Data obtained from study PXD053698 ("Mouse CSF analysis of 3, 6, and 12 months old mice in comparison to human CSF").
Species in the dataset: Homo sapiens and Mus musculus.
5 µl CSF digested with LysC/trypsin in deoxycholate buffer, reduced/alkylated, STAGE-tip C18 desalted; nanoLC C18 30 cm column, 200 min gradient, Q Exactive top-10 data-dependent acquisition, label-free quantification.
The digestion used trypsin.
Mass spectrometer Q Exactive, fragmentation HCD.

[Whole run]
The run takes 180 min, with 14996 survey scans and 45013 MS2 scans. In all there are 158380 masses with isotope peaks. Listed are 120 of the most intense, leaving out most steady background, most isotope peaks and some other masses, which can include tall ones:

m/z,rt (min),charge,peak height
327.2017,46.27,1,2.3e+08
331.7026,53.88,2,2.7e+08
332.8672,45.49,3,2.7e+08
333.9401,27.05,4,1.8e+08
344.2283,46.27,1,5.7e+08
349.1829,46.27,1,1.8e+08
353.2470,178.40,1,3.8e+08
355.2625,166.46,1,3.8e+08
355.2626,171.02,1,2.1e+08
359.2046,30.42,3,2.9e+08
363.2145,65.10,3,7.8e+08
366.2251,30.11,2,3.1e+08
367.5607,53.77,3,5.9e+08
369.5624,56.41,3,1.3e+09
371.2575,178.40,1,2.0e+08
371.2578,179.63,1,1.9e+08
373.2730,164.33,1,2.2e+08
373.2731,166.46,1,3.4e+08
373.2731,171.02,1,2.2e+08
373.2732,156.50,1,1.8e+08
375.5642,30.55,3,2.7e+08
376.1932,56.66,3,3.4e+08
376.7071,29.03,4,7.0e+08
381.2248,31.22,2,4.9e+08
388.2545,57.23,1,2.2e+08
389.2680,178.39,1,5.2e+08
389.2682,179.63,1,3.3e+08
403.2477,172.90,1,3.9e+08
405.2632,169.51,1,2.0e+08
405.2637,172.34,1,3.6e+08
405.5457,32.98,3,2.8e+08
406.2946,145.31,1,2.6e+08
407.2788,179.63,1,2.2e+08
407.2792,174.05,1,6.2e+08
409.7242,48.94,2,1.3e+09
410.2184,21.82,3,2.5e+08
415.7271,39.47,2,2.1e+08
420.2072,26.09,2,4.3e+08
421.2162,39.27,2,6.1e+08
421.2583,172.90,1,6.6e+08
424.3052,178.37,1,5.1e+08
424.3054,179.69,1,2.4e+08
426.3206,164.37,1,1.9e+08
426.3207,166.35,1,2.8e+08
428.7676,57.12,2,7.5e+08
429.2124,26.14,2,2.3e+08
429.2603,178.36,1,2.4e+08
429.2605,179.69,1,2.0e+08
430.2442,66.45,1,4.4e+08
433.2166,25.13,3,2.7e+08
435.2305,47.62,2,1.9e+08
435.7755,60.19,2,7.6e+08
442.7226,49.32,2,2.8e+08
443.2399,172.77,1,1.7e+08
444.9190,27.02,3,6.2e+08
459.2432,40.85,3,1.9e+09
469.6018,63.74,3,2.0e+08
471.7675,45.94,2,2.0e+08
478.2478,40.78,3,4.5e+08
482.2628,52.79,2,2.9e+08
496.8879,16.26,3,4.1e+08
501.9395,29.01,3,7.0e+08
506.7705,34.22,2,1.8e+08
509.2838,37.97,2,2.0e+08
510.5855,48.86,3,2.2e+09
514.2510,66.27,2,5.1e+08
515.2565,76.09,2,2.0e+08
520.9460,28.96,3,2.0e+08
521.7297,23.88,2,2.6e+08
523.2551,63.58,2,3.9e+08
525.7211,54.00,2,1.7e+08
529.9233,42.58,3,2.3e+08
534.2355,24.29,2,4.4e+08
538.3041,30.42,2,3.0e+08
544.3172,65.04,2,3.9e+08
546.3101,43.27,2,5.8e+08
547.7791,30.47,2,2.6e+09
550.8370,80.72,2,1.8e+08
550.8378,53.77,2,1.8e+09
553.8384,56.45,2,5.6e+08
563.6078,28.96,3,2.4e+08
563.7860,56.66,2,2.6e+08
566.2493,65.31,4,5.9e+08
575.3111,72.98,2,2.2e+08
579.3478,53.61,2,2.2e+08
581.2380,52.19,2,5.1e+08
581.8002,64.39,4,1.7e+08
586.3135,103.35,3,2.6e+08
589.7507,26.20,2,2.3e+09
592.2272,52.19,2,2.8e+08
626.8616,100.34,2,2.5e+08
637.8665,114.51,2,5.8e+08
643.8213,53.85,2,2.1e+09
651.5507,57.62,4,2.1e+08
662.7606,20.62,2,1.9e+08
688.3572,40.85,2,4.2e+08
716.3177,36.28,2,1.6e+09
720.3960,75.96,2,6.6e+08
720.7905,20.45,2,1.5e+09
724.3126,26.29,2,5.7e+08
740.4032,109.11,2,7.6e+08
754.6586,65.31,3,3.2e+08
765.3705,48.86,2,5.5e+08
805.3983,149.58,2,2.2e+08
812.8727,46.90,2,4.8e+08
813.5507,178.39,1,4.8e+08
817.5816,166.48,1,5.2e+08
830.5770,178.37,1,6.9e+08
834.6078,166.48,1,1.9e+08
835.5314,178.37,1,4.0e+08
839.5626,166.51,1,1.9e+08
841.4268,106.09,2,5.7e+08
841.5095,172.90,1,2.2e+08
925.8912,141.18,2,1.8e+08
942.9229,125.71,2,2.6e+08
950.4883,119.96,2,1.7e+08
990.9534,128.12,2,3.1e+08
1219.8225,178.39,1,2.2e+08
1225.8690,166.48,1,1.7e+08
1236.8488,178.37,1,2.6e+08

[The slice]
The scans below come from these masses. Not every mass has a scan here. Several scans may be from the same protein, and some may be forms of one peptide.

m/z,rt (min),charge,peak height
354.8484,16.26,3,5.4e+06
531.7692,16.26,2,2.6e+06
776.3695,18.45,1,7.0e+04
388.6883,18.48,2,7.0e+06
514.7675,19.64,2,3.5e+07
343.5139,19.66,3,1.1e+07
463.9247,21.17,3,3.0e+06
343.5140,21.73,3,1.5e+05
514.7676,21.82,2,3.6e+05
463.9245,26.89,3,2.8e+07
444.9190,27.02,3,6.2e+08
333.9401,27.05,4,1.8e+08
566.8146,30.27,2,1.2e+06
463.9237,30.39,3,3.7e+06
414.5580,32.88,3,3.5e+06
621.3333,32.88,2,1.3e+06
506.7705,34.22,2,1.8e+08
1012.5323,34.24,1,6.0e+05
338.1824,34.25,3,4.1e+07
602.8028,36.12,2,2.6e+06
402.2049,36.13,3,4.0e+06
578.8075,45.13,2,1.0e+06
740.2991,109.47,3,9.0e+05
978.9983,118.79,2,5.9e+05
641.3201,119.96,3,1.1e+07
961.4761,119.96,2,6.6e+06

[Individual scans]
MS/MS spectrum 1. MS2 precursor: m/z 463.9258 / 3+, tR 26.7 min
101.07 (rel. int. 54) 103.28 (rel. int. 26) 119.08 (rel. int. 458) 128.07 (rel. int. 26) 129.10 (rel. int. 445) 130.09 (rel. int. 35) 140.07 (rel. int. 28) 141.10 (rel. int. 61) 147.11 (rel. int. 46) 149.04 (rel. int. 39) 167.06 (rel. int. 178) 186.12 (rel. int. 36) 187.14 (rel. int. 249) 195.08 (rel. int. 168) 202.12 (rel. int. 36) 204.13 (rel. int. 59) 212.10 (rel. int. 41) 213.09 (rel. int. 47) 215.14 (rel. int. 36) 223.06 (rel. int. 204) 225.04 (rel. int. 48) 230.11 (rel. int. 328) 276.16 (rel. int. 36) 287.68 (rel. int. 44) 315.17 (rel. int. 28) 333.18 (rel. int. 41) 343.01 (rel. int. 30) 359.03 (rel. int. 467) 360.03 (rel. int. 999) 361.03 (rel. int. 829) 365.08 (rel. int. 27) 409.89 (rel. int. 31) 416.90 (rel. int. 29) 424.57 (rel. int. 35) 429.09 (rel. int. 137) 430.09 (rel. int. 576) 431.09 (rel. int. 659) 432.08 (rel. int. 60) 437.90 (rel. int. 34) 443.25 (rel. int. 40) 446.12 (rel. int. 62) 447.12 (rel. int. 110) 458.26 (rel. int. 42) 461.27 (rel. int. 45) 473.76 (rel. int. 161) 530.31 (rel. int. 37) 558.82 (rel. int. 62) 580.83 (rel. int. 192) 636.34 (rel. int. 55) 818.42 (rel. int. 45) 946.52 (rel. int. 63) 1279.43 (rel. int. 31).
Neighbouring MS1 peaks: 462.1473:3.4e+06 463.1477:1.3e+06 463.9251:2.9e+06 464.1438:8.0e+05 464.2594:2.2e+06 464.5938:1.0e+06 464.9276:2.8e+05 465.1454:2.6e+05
What each peak is: 147.11 is y1, 333.18 is y2, 461.27 is y3, 287.68 is y4²⁺, 818.42 is y6, 946.52 is y7, 473.76 is y7²⁺, 530.31 is y8²⁺, 580.83 is y9²⁺, 230.11 is b2, 129.10 is y1-H2O, 130.09 is y1-NH3, 315.17 is y2-H2O, 636.34 is y10-NH3²⁺, 212.10 is b2-H2O, 213.09 is b2-NH3, 202.12 is a2, 101.07 is imm(Q)
Match: TQTLKDELKE(cam)K (0.70)
Protein: Prostaglandin-H2 D-isomerase (Ptgds, O09114), if the peptide is right

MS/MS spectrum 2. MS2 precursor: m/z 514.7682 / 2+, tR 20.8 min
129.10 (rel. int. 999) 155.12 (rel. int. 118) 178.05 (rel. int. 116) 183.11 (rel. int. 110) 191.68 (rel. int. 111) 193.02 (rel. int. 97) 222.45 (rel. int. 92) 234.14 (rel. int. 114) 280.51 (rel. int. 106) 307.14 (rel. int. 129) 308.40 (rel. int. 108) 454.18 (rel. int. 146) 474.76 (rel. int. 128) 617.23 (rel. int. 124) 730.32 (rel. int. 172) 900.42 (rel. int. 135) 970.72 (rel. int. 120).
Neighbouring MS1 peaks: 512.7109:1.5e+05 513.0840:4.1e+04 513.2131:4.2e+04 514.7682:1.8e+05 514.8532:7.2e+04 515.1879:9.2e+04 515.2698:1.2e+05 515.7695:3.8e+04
What each peak is: 307.14 is y2, 454.18 is y3, 730.32 is y5, 900.42 is y7, 129.10 is y1-H2O, 183.11 is b2-NH3
Match: KAVLYM(ox)C(cam)K (0.99)
Protein: Prostaglandin-H2 D-isomerase (Ptgds, O09114)

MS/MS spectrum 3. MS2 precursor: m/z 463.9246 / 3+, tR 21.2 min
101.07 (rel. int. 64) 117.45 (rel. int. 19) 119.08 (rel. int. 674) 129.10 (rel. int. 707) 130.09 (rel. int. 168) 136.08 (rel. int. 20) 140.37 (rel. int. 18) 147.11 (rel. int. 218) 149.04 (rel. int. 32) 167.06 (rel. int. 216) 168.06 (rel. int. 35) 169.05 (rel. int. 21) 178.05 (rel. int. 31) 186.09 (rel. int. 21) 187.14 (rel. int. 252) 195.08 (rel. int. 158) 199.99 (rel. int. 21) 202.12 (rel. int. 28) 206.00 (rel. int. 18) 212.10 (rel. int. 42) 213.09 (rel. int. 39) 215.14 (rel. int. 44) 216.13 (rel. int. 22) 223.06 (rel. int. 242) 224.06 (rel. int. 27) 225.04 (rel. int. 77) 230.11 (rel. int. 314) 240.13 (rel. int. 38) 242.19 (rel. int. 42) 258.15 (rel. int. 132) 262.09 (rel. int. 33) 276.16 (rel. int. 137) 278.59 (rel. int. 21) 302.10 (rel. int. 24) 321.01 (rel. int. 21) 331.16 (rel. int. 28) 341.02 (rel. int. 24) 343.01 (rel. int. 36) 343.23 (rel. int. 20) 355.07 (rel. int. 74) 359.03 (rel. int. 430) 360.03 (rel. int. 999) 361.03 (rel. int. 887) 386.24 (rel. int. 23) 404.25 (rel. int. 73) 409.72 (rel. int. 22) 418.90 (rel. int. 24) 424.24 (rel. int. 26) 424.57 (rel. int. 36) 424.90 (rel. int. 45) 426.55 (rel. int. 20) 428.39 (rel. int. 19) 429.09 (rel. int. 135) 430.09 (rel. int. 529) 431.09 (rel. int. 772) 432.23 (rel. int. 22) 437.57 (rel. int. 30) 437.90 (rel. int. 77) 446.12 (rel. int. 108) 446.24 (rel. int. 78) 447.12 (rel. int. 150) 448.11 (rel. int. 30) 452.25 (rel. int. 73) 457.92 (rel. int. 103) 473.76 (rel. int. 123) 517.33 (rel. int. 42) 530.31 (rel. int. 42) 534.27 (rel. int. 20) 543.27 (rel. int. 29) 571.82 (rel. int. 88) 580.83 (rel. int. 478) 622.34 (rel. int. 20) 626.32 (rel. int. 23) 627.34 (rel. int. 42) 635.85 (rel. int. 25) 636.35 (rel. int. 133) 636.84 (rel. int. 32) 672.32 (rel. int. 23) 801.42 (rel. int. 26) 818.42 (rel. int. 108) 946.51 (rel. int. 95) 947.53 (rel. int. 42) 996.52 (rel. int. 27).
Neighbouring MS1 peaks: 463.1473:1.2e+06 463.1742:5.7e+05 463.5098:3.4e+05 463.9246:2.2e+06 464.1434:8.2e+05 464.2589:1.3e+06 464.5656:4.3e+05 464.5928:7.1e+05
What each peak is: 147.11 is y1, 276.16 is y2, 404.25 is y3, 517.33 is y4, 818.42 is y6, 409.72 is y6²⁺, 946.51 is y7, 473.76 is y7²⁺, 530.31 is y8²⁺, 580.83 is y9²⁺, 230.11 is b2, 331.16 is b3, 622.34 is b10²⁺, 129.10 is y1-H2O, 130.09 is y1-NH3, 258.15 is y2-H2O, 386.24 is y3-H2O, 571.82 is y9-H2O²⁺, 635.85 is y10-H2O²⁺, 636.35 is y10-NH3²⁺, 212.10 is b2-H2O, 213.09 is b2-NH3, 202.12 is a2, 457.92 is p-H2O³⁺, 343.23 is TLK internal, 101.07 is imm(Q)
Match: TQTLKDE(cam)LKEK (0.50); alternatively TQTLKD(cam)ELKEK (0.25)
These differ only in where the modification sits.
Protein: Prostaglandin-H2 D-isomerase (Ptgds, O09114), if the peptide is right

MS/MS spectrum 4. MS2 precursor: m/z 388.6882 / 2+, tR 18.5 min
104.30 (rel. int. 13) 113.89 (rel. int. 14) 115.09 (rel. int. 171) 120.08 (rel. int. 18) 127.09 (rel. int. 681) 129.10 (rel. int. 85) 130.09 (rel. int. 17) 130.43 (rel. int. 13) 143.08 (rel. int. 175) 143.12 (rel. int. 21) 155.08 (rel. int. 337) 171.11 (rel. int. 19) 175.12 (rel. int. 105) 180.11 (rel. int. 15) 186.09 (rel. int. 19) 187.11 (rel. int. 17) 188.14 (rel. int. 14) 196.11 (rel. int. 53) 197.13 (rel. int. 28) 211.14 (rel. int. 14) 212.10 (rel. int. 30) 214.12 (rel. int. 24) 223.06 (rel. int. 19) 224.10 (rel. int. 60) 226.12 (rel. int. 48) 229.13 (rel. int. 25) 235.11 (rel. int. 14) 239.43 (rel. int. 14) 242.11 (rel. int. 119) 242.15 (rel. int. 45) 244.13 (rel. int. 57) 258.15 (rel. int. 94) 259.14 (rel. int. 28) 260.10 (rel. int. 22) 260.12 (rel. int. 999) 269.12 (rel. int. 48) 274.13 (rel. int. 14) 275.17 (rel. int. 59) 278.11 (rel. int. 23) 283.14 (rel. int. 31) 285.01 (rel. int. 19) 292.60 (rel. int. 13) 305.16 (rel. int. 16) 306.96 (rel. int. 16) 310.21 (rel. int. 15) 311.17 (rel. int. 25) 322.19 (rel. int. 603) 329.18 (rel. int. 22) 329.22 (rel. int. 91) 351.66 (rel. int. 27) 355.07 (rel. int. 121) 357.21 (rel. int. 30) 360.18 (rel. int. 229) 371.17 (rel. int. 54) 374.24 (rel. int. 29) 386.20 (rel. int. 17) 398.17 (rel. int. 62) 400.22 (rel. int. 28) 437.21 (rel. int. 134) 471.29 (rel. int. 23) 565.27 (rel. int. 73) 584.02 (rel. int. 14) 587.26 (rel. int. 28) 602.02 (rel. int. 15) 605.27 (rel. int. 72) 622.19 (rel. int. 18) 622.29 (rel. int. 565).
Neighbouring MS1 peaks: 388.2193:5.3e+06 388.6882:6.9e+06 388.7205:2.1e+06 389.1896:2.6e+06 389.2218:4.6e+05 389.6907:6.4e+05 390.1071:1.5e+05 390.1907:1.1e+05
What each peak is: 175.12 is y1, 322.19 is y2, 437.21 is y3, 565.27 is y4, 283.14 is y4²⁺, 622.29 is y5, 360.18 is y6²⁺, 155.08 is b2, 212.10 is b3, 305.16 is y2-NH3, 274.13 is y4-H2O²⁺, 605.27 is y5-NH3, 351.66 is y6-NH3²⁺, 127.09 is a2, 186.09 is GQ internal, 398.17 is PGQD internal, 120.08 is imm(F)
Match: GPGQDFR (0.98)
Protein: Prostaglandin-H2 D-isomerase (Ptgds, O09114)

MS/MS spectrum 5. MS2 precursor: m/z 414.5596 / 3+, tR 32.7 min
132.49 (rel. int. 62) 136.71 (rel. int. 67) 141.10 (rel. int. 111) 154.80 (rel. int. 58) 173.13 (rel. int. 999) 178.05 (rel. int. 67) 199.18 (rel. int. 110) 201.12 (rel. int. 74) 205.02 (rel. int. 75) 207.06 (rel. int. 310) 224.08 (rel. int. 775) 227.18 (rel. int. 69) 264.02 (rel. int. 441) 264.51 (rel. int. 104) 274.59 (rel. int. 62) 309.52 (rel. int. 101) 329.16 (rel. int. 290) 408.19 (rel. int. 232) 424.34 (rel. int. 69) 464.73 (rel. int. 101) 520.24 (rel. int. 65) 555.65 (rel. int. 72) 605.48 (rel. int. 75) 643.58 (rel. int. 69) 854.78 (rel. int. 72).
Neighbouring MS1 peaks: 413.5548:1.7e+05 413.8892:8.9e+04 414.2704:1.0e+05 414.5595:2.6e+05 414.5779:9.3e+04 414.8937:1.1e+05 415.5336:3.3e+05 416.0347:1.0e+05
What each peak is: 520.24 is y5, 329.16 is y6²⁺, 408.19 is y8²⁺, 464.73 is y9²⁺, 201.12 is b2, 173.13 is a2
Match: SILISAHGNSSR (0.90)
Protein: Bisphosphoglycerate mutase (Bpgm, P15327)

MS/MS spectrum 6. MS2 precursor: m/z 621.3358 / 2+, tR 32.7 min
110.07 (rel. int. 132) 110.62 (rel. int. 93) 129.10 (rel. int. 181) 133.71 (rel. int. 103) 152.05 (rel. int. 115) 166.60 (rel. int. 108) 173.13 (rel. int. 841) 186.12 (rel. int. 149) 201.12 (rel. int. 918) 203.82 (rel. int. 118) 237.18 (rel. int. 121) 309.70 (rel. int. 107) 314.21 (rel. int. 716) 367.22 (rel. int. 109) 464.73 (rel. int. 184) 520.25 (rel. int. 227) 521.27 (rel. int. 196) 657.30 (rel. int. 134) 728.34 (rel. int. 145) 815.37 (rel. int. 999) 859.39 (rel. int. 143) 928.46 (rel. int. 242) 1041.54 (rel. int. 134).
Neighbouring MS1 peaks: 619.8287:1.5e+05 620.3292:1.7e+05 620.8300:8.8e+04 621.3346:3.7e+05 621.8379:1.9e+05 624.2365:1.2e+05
Same neutral mass as scan 5, in a different charge state and at about the same time. Recurring here: scan 5's b2, y5 and y9²⁺.
What each peak is: 520.25 is y5, 657.30 is y6, 728.34 is y7, 815.37 is y8, 928.46 is y9, 464.73 is y9²⁺, 1041.54 is y10, 521.27 is y10²⁺, 201.12 is b2, 314.21 is b3, 173.13 is a2, 110.07 is imm(H)
Match: SILISAHGNSSR (0.99)
Protein: Bisphosphoglycerate mutase (Bpgm, P15327)

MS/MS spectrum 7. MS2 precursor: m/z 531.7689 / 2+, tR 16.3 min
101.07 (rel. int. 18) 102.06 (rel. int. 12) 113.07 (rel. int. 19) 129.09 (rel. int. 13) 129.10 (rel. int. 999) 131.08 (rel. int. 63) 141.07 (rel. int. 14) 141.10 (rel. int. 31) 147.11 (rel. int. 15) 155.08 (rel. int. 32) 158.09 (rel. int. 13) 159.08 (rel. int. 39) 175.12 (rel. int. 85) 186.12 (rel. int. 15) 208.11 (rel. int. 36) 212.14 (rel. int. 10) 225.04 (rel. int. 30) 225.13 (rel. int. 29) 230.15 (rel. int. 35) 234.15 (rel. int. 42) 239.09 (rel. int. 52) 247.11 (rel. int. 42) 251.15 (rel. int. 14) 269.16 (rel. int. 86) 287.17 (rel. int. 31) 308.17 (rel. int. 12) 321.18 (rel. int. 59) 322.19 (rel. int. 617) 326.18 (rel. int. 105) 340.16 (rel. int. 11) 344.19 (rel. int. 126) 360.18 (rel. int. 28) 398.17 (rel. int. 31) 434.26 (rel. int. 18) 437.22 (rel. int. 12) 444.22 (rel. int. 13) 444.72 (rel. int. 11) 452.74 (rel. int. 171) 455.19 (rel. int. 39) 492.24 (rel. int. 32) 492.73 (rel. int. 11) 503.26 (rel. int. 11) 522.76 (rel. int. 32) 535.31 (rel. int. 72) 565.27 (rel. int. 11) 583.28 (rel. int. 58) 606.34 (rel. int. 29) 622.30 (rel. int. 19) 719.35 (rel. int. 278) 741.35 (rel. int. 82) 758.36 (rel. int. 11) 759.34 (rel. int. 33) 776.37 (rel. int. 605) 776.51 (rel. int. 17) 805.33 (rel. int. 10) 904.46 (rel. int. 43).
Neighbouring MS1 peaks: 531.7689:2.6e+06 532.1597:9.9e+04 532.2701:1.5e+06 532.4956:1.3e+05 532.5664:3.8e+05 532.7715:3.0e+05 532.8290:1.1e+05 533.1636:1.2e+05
Compared with scan 4, the neutral mass is about 286.16 Da heavier. Shared peaks include scan 4's y1, y2, y3, y4, y5 and y6²⁺.
What each peak is: 175.12 is y1, 322.19 is y2, 437.22 is y3, 565.27 is y4, 622.30 is y5, 719.35 is y6, 360.18 is y6²⁺, 776.37 is y7, 904.46 is y8, 452.74 is y8²⁺, 503.26 is y9²⁺, 159.08 is b2, 287.17 is b3, 344.19 is b4, 741.35 is b8, 444.72 is b9²⁺, 158.09 is y1-NH3, 758.36 is y7-H2O, 759.34 is y7-NH3, 444.22 is y8-NH3²⁺, 141.07 is b2-H2O, 269.16 is b3-H2O, 326.18 is b4-H2O, 131.08 is a2, 155.08 is GP internal, 186.12 is KG internal, 212.14 is TK-H2O internal, 230.15 is TK internal, 340.16 is GPGQ internal, 398.17 is PGQD internal, 101.07 is imm(Q)
Match: GTKGPGQDFR (0.99)
Protein: Prostaglandin-H2 D-isomerase (Ptgds, O09114)

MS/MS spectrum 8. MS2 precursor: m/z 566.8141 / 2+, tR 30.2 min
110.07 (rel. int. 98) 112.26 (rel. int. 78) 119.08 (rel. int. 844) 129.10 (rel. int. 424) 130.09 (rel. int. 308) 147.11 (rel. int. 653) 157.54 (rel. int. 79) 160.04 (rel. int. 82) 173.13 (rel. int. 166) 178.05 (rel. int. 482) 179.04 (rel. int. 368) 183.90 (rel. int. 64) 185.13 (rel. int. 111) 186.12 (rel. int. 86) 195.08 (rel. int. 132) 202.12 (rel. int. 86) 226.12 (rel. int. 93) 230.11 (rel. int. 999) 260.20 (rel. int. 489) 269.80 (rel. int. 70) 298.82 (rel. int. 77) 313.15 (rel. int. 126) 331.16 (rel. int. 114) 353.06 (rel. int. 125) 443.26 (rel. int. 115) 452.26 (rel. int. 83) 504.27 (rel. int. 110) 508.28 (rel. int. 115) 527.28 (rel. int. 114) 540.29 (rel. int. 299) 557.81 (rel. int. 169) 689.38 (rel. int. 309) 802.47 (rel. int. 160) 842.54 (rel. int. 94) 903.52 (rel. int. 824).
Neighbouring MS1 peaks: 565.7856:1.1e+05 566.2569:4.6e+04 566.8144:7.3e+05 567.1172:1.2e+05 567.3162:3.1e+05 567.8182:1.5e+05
What each peak is: 147.11 is y1, 260.20 is y2, 504.27 is y4, 689.38 is y5, 802.47 is y6, 903.52 is y7, 452.26 is y7²⁺, 230.11 is b2, 331.16 is b3, 129.10 is y1-H2O, 130.09 is y1-NH3, 443.26 is y7-H2O²⁺, 313.15 is b3-H2O, 202.12 is a2, 557.81 is p-H2O²⁺
Match: TQTLK(cam)DELK (0.65); alternatively TQTLKDE(cam)LK (0.05)
These differ only in where the modification sits.
Protein: Prostaglandin-H2 D-isomerase (Ptgds, O09114), if the peptide is right

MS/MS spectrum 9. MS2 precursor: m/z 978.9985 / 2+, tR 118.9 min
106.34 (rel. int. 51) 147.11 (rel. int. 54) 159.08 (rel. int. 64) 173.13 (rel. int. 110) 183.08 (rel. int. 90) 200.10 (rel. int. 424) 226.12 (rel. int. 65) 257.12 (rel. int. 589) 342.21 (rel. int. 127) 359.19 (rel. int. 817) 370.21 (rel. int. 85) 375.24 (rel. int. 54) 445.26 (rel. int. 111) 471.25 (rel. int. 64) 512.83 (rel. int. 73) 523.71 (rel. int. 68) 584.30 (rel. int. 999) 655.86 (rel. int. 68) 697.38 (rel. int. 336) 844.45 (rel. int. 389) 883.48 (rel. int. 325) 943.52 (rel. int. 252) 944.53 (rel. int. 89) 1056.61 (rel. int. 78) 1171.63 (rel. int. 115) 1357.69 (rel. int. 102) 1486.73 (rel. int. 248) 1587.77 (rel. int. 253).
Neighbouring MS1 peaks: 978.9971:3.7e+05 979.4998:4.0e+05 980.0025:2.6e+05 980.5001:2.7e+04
What each peak is: 147.11 is y1, 359.19 is y3, 584.30 is y5, 697.38 is y6, 844.45 is y7, 943.52 is y8, 1056.61 is y9, 1171.63 is y10, 1357.69 is y11, 1486.73 is y12, 1587.77 is y13, 200.10 is b2, 257.12 is b3, 370.21 is b4, 471.25 is b5, 183.08 is b2-NH3, 342.21 is a4, 226.12 is PQ internal
Match: AQGLTEE(cam)DIVFLPQPDK (0.65); alternatively AQGLTE(cam)EDIVFLPQPDK (0.05)
These differ only in where the modification sits.
Protein: Prostaglandin-H2 D-isomerase (Ptgds, O09114), if the peptide is right

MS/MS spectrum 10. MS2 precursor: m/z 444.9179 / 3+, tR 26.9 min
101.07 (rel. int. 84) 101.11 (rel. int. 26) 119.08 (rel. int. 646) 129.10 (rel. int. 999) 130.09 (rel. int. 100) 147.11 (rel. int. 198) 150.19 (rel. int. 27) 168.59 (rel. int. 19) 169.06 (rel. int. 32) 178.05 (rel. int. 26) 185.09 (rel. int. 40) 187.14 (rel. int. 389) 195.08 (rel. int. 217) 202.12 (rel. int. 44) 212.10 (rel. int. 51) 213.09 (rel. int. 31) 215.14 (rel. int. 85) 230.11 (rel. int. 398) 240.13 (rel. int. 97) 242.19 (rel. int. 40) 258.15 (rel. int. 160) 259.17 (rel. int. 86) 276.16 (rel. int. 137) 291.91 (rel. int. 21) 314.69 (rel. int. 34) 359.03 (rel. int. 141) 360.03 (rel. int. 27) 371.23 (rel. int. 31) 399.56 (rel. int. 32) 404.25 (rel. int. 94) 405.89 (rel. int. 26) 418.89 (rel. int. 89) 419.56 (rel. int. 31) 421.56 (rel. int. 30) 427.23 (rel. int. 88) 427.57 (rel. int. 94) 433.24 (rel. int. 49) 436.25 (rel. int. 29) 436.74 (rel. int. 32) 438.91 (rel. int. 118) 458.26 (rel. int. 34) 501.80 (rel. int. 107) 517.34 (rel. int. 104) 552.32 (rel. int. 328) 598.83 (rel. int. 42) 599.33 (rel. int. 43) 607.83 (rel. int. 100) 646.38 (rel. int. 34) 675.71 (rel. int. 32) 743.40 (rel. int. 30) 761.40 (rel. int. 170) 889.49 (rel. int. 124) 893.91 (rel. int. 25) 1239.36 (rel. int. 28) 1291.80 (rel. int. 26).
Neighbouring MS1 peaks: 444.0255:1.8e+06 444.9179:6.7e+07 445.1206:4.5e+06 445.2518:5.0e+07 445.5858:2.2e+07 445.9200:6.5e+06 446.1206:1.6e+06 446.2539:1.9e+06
What each peak is: 147.11 is y1, 276.16 is y2, 404.25 is y3, 517.34 is y4, 259.17 is y4²⁺, 646.38 is y5, 761.40 is y6, 889.49 is y7, 501.80 is y8²⁺, 552.32 is y9²⁺, 230.11 is b2, 129.10 is y1-H2O, 130.09 is y1-NH3, 258.15 is y2-H2O, 314.69 is y5-H2O²⁺, 743.40 is y6-H2O, 436.25 is y7-H2O²⁺, 436.74 is y7-NH3²⁺, 607.83 is y10-NH3²⁺, 212.10 is b2-H2O, 213.09 is b2-NH3, 202.12 is a2, 438.91 is p-H2O³⁺, 187.14 is TL-CO internal, 215.14 is TL internal, 242.19 is LK internal, 371.23 is ELK internal, 458.26 is TLKD internal, 101.07 is imm(Q), 101.11 is imm(K)
Match: TQTLKDELKEK (0.99)
Protein: Prostaglandin-H2 D-isomerase (Ptgds, O09114)

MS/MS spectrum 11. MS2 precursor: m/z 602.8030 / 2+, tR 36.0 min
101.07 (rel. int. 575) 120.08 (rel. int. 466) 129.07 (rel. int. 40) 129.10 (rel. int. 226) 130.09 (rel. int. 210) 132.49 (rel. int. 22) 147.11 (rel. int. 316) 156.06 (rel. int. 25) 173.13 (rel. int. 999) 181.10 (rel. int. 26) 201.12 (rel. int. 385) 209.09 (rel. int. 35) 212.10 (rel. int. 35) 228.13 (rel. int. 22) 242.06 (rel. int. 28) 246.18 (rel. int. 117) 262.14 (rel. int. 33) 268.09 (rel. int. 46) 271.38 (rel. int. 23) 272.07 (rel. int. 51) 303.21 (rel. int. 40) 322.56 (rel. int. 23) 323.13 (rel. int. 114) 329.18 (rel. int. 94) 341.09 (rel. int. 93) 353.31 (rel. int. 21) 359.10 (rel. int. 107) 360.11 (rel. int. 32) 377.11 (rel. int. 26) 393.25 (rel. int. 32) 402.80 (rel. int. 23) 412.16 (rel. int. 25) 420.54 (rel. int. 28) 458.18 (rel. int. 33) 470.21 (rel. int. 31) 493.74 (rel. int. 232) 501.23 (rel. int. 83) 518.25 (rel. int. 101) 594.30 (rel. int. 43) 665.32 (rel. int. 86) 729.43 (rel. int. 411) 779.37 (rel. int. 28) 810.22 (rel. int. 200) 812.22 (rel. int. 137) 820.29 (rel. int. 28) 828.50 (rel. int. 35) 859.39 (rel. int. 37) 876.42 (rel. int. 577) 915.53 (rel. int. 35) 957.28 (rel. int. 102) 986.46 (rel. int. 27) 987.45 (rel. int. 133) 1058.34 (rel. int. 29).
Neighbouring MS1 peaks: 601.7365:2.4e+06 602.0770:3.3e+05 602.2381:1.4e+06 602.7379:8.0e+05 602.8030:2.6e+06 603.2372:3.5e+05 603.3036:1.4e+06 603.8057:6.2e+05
What each peak is: 147.11 is y1, 262.14 is y2, 518.25 is y4, 665.32 is y5, 779.37 is y6, 876.42 is y7, 201.12 is b2, 329.18 is b3, 129.10 is y1-H2O, 130.09 is y1-NH3, 501.23 is y4-NH3, 859.39 is y7-NH3, 986.46 is y8-H2O, 987.45 is y8-NH3, 493.74 is y8-H2O²⁺, 173.13 is a2, 212.10 is PN internal, 228.13 is VQ internal, 101.07 is imm(Q), 120.08 is imm(F)
Match: TVQPNFQQDK (0.99)
Protein: Prostaglandin-H2 D-isomerase (Ptgds, O09114)

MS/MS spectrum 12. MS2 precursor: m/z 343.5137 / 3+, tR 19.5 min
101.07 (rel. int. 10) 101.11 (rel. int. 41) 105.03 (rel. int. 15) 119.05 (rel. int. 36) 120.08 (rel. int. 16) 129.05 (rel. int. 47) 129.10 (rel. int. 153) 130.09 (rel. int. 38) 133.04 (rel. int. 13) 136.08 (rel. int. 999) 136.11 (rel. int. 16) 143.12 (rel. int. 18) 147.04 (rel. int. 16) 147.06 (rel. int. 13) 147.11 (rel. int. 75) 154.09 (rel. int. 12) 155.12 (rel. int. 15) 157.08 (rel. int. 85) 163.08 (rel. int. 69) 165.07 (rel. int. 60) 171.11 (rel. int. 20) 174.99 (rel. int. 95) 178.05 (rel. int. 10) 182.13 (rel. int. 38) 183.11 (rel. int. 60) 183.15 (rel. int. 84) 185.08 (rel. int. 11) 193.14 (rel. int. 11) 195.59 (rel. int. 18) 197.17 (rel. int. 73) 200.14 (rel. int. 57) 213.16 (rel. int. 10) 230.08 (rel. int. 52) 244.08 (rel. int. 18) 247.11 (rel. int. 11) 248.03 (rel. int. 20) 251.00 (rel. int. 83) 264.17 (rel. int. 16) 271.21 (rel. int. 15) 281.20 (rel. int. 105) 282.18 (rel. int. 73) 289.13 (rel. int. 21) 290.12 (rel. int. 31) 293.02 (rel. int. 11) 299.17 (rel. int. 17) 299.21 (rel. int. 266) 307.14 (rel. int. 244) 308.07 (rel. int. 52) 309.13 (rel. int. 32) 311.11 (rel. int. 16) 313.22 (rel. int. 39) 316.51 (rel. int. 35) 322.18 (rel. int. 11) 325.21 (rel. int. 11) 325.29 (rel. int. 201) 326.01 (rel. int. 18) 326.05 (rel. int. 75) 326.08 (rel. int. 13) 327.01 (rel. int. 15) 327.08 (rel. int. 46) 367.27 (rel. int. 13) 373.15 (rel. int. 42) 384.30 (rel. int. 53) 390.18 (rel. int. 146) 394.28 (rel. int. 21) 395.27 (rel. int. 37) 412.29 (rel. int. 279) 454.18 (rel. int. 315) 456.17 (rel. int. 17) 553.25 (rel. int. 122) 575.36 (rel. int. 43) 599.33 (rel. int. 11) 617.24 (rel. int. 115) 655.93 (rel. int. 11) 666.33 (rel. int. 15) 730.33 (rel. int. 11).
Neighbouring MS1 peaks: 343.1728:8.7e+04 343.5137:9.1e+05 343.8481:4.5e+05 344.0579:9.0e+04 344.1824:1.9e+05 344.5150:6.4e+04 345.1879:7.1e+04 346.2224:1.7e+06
Same neutral mass as scan 2, at another charge. The peaks in common include that scan's y2, y3 and y5.
What each peak is: 147.11 is y1, 307.14 is y2, 454.18 is y3, 617.24 is y4, 309.13 is y4²⁺, 730.33 is y5, 200.14 is b2, 299.21 is b3, 412.29 is b4, 575.36 is b5, 129.10 is y1-H2O, 130.09 is y1-NH3, 289.13 is y2-H2O, 290.12 is y2-NH3, 390.18 is y3-CH4SO, 553.25 is y4-CH4SO, 666.33 is y5-CH4SO, 182.13 is b2-H2O, 183.11 is b2-NH3, 281.20 is b3-H2O, 282.18 is b3-NH3, 394.28 is b4-H2O, 395.27 is b4-NH3, 101.11 is a1, 271.21 is a3, 384.30 is a4, 322.18 is p-CH4SO³⁺, 143.12 is AV-CO internal, 171.11 is AV internal, 213.16 is VL internal, 308.07 is M(ox)C(cam) internal, 311.11 is YM(ox) internal, 133.04 is imm(C(cam)), 136.08 is imm(Y)
Match: KAVLYM(ox)C(cam)K (0.99)
Protein: Prostaglandin-H2 D-isomerase (Ptgds, O09114)

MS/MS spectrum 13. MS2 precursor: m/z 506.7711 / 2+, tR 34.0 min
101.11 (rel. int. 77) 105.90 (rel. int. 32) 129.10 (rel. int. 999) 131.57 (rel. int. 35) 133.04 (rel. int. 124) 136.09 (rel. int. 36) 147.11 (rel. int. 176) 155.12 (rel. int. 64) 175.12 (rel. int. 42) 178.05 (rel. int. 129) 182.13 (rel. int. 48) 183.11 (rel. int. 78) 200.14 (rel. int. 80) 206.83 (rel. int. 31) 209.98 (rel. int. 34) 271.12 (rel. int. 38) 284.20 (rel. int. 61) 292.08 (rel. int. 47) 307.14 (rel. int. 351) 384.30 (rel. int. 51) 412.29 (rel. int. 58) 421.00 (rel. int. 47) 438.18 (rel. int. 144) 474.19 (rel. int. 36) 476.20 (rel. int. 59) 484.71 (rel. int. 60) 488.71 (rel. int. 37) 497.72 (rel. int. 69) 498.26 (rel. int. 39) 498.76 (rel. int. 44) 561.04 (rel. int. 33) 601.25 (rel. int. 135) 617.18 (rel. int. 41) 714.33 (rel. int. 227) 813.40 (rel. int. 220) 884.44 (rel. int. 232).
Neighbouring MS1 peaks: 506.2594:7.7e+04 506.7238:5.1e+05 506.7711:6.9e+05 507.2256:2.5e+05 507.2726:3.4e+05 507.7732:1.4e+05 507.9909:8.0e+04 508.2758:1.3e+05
Against scan 12, this peptide measures about 15.99 Da lighter. Shared peaks include that scan's b2, b4, y1 and y2. Shifted by that mass: scan 12's y3 to 438.18, y4 to 601.25, y5 to 714.33.
What each peak is: 147.11 is y1, 307.14 is y2, 438.18 is y3, 601.25 is y4, 714.33 is y5, 813.40 is y6, 884.44 is y7, 200.14 is b2, 412.29 is b4, 129.10 is y1-H2O, 182.13 is b2-H2O, 183.11 is b2-NH3, 101.11 is a1, 384.30 is a4, 498.26 is p-NH3²⁺, 284.20 is AVL internal, 292.08 is MC(cam) internal, 133.04 is imm(C(cam)), 498.76 is p-NH3²⁺ M+1
Match: KAVLYMC(cam)K (0.99)
Protein: Prostaglandin-H2 D-isomerase (Ptgds, O09114)

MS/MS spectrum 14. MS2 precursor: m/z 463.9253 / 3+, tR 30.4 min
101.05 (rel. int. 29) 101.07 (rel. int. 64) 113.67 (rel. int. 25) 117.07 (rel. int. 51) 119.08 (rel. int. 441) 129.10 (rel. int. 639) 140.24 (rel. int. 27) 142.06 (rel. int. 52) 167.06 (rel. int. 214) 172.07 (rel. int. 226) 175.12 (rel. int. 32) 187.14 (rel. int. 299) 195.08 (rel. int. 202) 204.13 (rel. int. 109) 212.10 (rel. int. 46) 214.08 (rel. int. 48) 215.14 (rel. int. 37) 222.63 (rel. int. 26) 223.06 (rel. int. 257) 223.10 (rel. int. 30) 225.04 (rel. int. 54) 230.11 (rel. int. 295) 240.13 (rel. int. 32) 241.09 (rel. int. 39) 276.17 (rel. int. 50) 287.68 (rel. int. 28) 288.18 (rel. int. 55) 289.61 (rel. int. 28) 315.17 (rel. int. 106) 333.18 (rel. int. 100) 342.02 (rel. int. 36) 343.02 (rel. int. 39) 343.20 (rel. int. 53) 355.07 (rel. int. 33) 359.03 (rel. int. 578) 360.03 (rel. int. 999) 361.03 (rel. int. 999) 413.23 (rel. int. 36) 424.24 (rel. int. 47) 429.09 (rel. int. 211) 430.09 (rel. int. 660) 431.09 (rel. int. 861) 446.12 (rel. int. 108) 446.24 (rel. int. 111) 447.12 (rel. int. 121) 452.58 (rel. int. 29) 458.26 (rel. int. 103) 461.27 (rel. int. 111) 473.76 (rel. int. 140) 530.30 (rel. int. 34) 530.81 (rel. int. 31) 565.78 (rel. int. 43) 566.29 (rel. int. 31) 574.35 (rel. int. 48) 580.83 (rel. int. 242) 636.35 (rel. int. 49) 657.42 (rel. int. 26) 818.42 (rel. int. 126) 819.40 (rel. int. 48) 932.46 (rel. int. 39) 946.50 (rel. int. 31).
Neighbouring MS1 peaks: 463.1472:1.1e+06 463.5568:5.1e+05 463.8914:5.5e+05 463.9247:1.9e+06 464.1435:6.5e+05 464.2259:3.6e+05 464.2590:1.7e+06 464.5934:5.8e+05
What each peak is: 333.18 is y2, 461.27 is y3, 574.35 is y4, 287.68 is y4²⁺, 818.42 is y6, 946.50 is y7, 473.76 is y7²⁺, 530.30 is y8²⁺, 580.83 is y9²⁺, 230.11 is b2, 129.10 is y1-H2O, 315.17 is y2-H2O, 222.63 is y3-NH3²⁺, 343.20 is y5-H2O²⁺, 636.35 is y10-NH3²⁺, 212.10 is b2-H2O, 101.07 is imm(Q)
Match: TQTLKDELKE(cam)K (0.50); alternatively TQTLKDELKEK(cam) (0.25)
These differ only in where the modification sits.
Protein: Prostaglandin-H2 D-isomerase (Ptgds, O09114), if the peptide is right

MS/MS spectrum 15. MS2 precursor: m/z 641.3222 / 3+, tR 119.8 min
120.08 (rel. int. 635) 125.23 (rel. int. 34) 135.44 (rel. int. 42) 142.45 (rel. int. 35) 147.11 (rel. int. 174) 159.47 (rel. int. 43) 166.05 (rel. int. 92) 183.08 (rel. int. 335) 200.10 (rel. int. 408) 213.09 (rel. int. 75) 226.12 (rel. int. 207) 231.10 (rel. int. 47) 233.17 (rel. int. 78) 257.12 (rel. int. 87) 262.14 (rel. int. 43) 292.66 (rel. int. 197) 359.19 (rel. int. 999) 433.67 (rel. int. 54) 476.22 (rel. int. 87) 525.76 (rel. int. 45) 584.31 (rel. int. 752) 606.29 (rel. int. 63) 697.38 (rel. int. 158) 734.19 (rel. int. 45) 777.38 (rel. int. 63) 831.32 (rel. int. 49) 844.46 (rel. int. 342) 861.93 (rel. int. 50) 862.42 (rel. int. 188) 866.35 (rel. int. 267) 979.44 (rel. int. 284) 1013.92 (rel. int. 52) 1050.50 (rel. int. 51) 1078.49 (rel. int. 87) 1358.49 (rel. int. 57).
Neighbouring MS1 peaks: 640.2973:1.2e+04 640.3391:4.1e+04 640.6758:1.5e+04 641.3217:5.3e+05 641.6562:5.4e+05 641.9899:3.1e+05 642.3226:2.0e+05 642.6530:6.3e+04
What each peak is: 147.11 is y1, 262.14 is y2, 359.19 is y3, 584.31 is y5, 292.66 is y5²⁺, 697.38 is y6, 844.46 is y7, 861.93 is y15²⁺, 200.10 is b2, 257.12 is b3, 866.35 is b8, 979.44 is b9, 1078.49 is b10, 183.08 is b2-NH3, 1050.50 is a10, 213.09 is PD internal, 226.12 is PQ internal, 120.08 is imm(F)
Match: AQGLTEEDIVFLPQPDK, carrying a sodium ion in place of a proton (+21.982 Da) at an undetermined site (0.90)
Protein: Prostaglandin-H2 D-isomerase (Ptgds, O09114)

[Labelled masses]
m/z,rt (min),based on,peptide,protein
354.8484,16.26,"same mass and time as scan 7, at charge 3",GTKGPGQDFR,Ptgds
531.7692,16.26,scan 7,GTKGPGQDFR,Ptgds
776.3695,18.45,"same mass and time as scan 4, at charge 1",GPGQDFR,Ptgds
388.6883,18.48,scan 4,GPGQDFR,Ptgds
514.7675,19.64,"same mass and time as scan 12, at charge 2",KAVLYM(ox)C(cam)K,Ptgds
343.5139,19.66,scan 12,KAVLYM(ox)C(cam)K,Ptgds
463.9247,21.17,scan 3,TQTLKDE(cam)LKEK (uncertain),"Ptgds, if the peptide is right"
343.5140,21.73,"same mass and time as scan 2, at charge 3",KAVLYM(ox)C(cam)K,Ptgds
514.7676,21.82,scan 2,KAVLYM(ox)C(cam)K,Ptgds
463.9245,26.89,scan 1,TQTLKDELKE(cam)K (uncertain),"Ptgds, if the peptide is right"
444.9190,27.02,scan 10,TQTLKDELKEK,Ptgds
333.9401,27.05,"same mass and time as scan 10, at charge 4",TQTLKDELKEK,Ptgds
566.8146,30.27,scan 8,TQTLK(cam)DELK (uncertain),"Ptgds, if the peptide is right"
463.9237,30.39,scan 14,TQTLKDELKE(cam)K (only a guess),"Ptgds, if the peptide is right"
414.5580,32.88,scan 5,SILISAHGNSSR,Bpgm
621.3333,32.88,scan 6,SILISAHGNSSR,Bpgm
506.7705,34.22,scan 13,KAVLYMC(cam)K,Ptgds
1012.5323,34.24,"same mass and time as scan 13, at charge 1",KAVLYMC(cam)K,Ptgds
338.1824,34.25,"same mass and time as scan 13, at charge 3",KAVLYMC(cam)K,Ptgds
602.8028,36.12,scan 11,TVQPNFQQDK,Ptgds
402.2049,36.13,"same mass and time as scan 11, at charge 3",TVQPNFQQDK,Ptgds
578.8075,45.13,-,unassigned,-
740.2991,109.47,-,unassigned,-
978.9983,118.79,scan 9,AQGLTEE(cam)DIVFLPQPDK (uncertain),"Ptgds, if the peptide is right"
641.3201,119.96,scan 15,AQGLTEEDIVFLPQPDK with a sodium ion in place of a proton (+21.982 Da); the site is not settled,Ptgds
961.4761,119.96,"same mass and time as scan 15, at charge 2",AQGLTEEDIVFLPQPDK + a sodium ion in place of a proton (+21.982 Da) (site open),Ptgds

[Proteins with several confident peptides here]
- Scans 2, 4, 7, 10, 11, 12, 13 and 15: 6 peptides of Prostaglandin-H2 D-isomerase (Ptgds, O09114). These scans cover residues 29-38, 59-66, 135-144, 152-162 and 169-185 of its 189 residues. Scans 1, 3, 8, 9 and 14 may belong here too.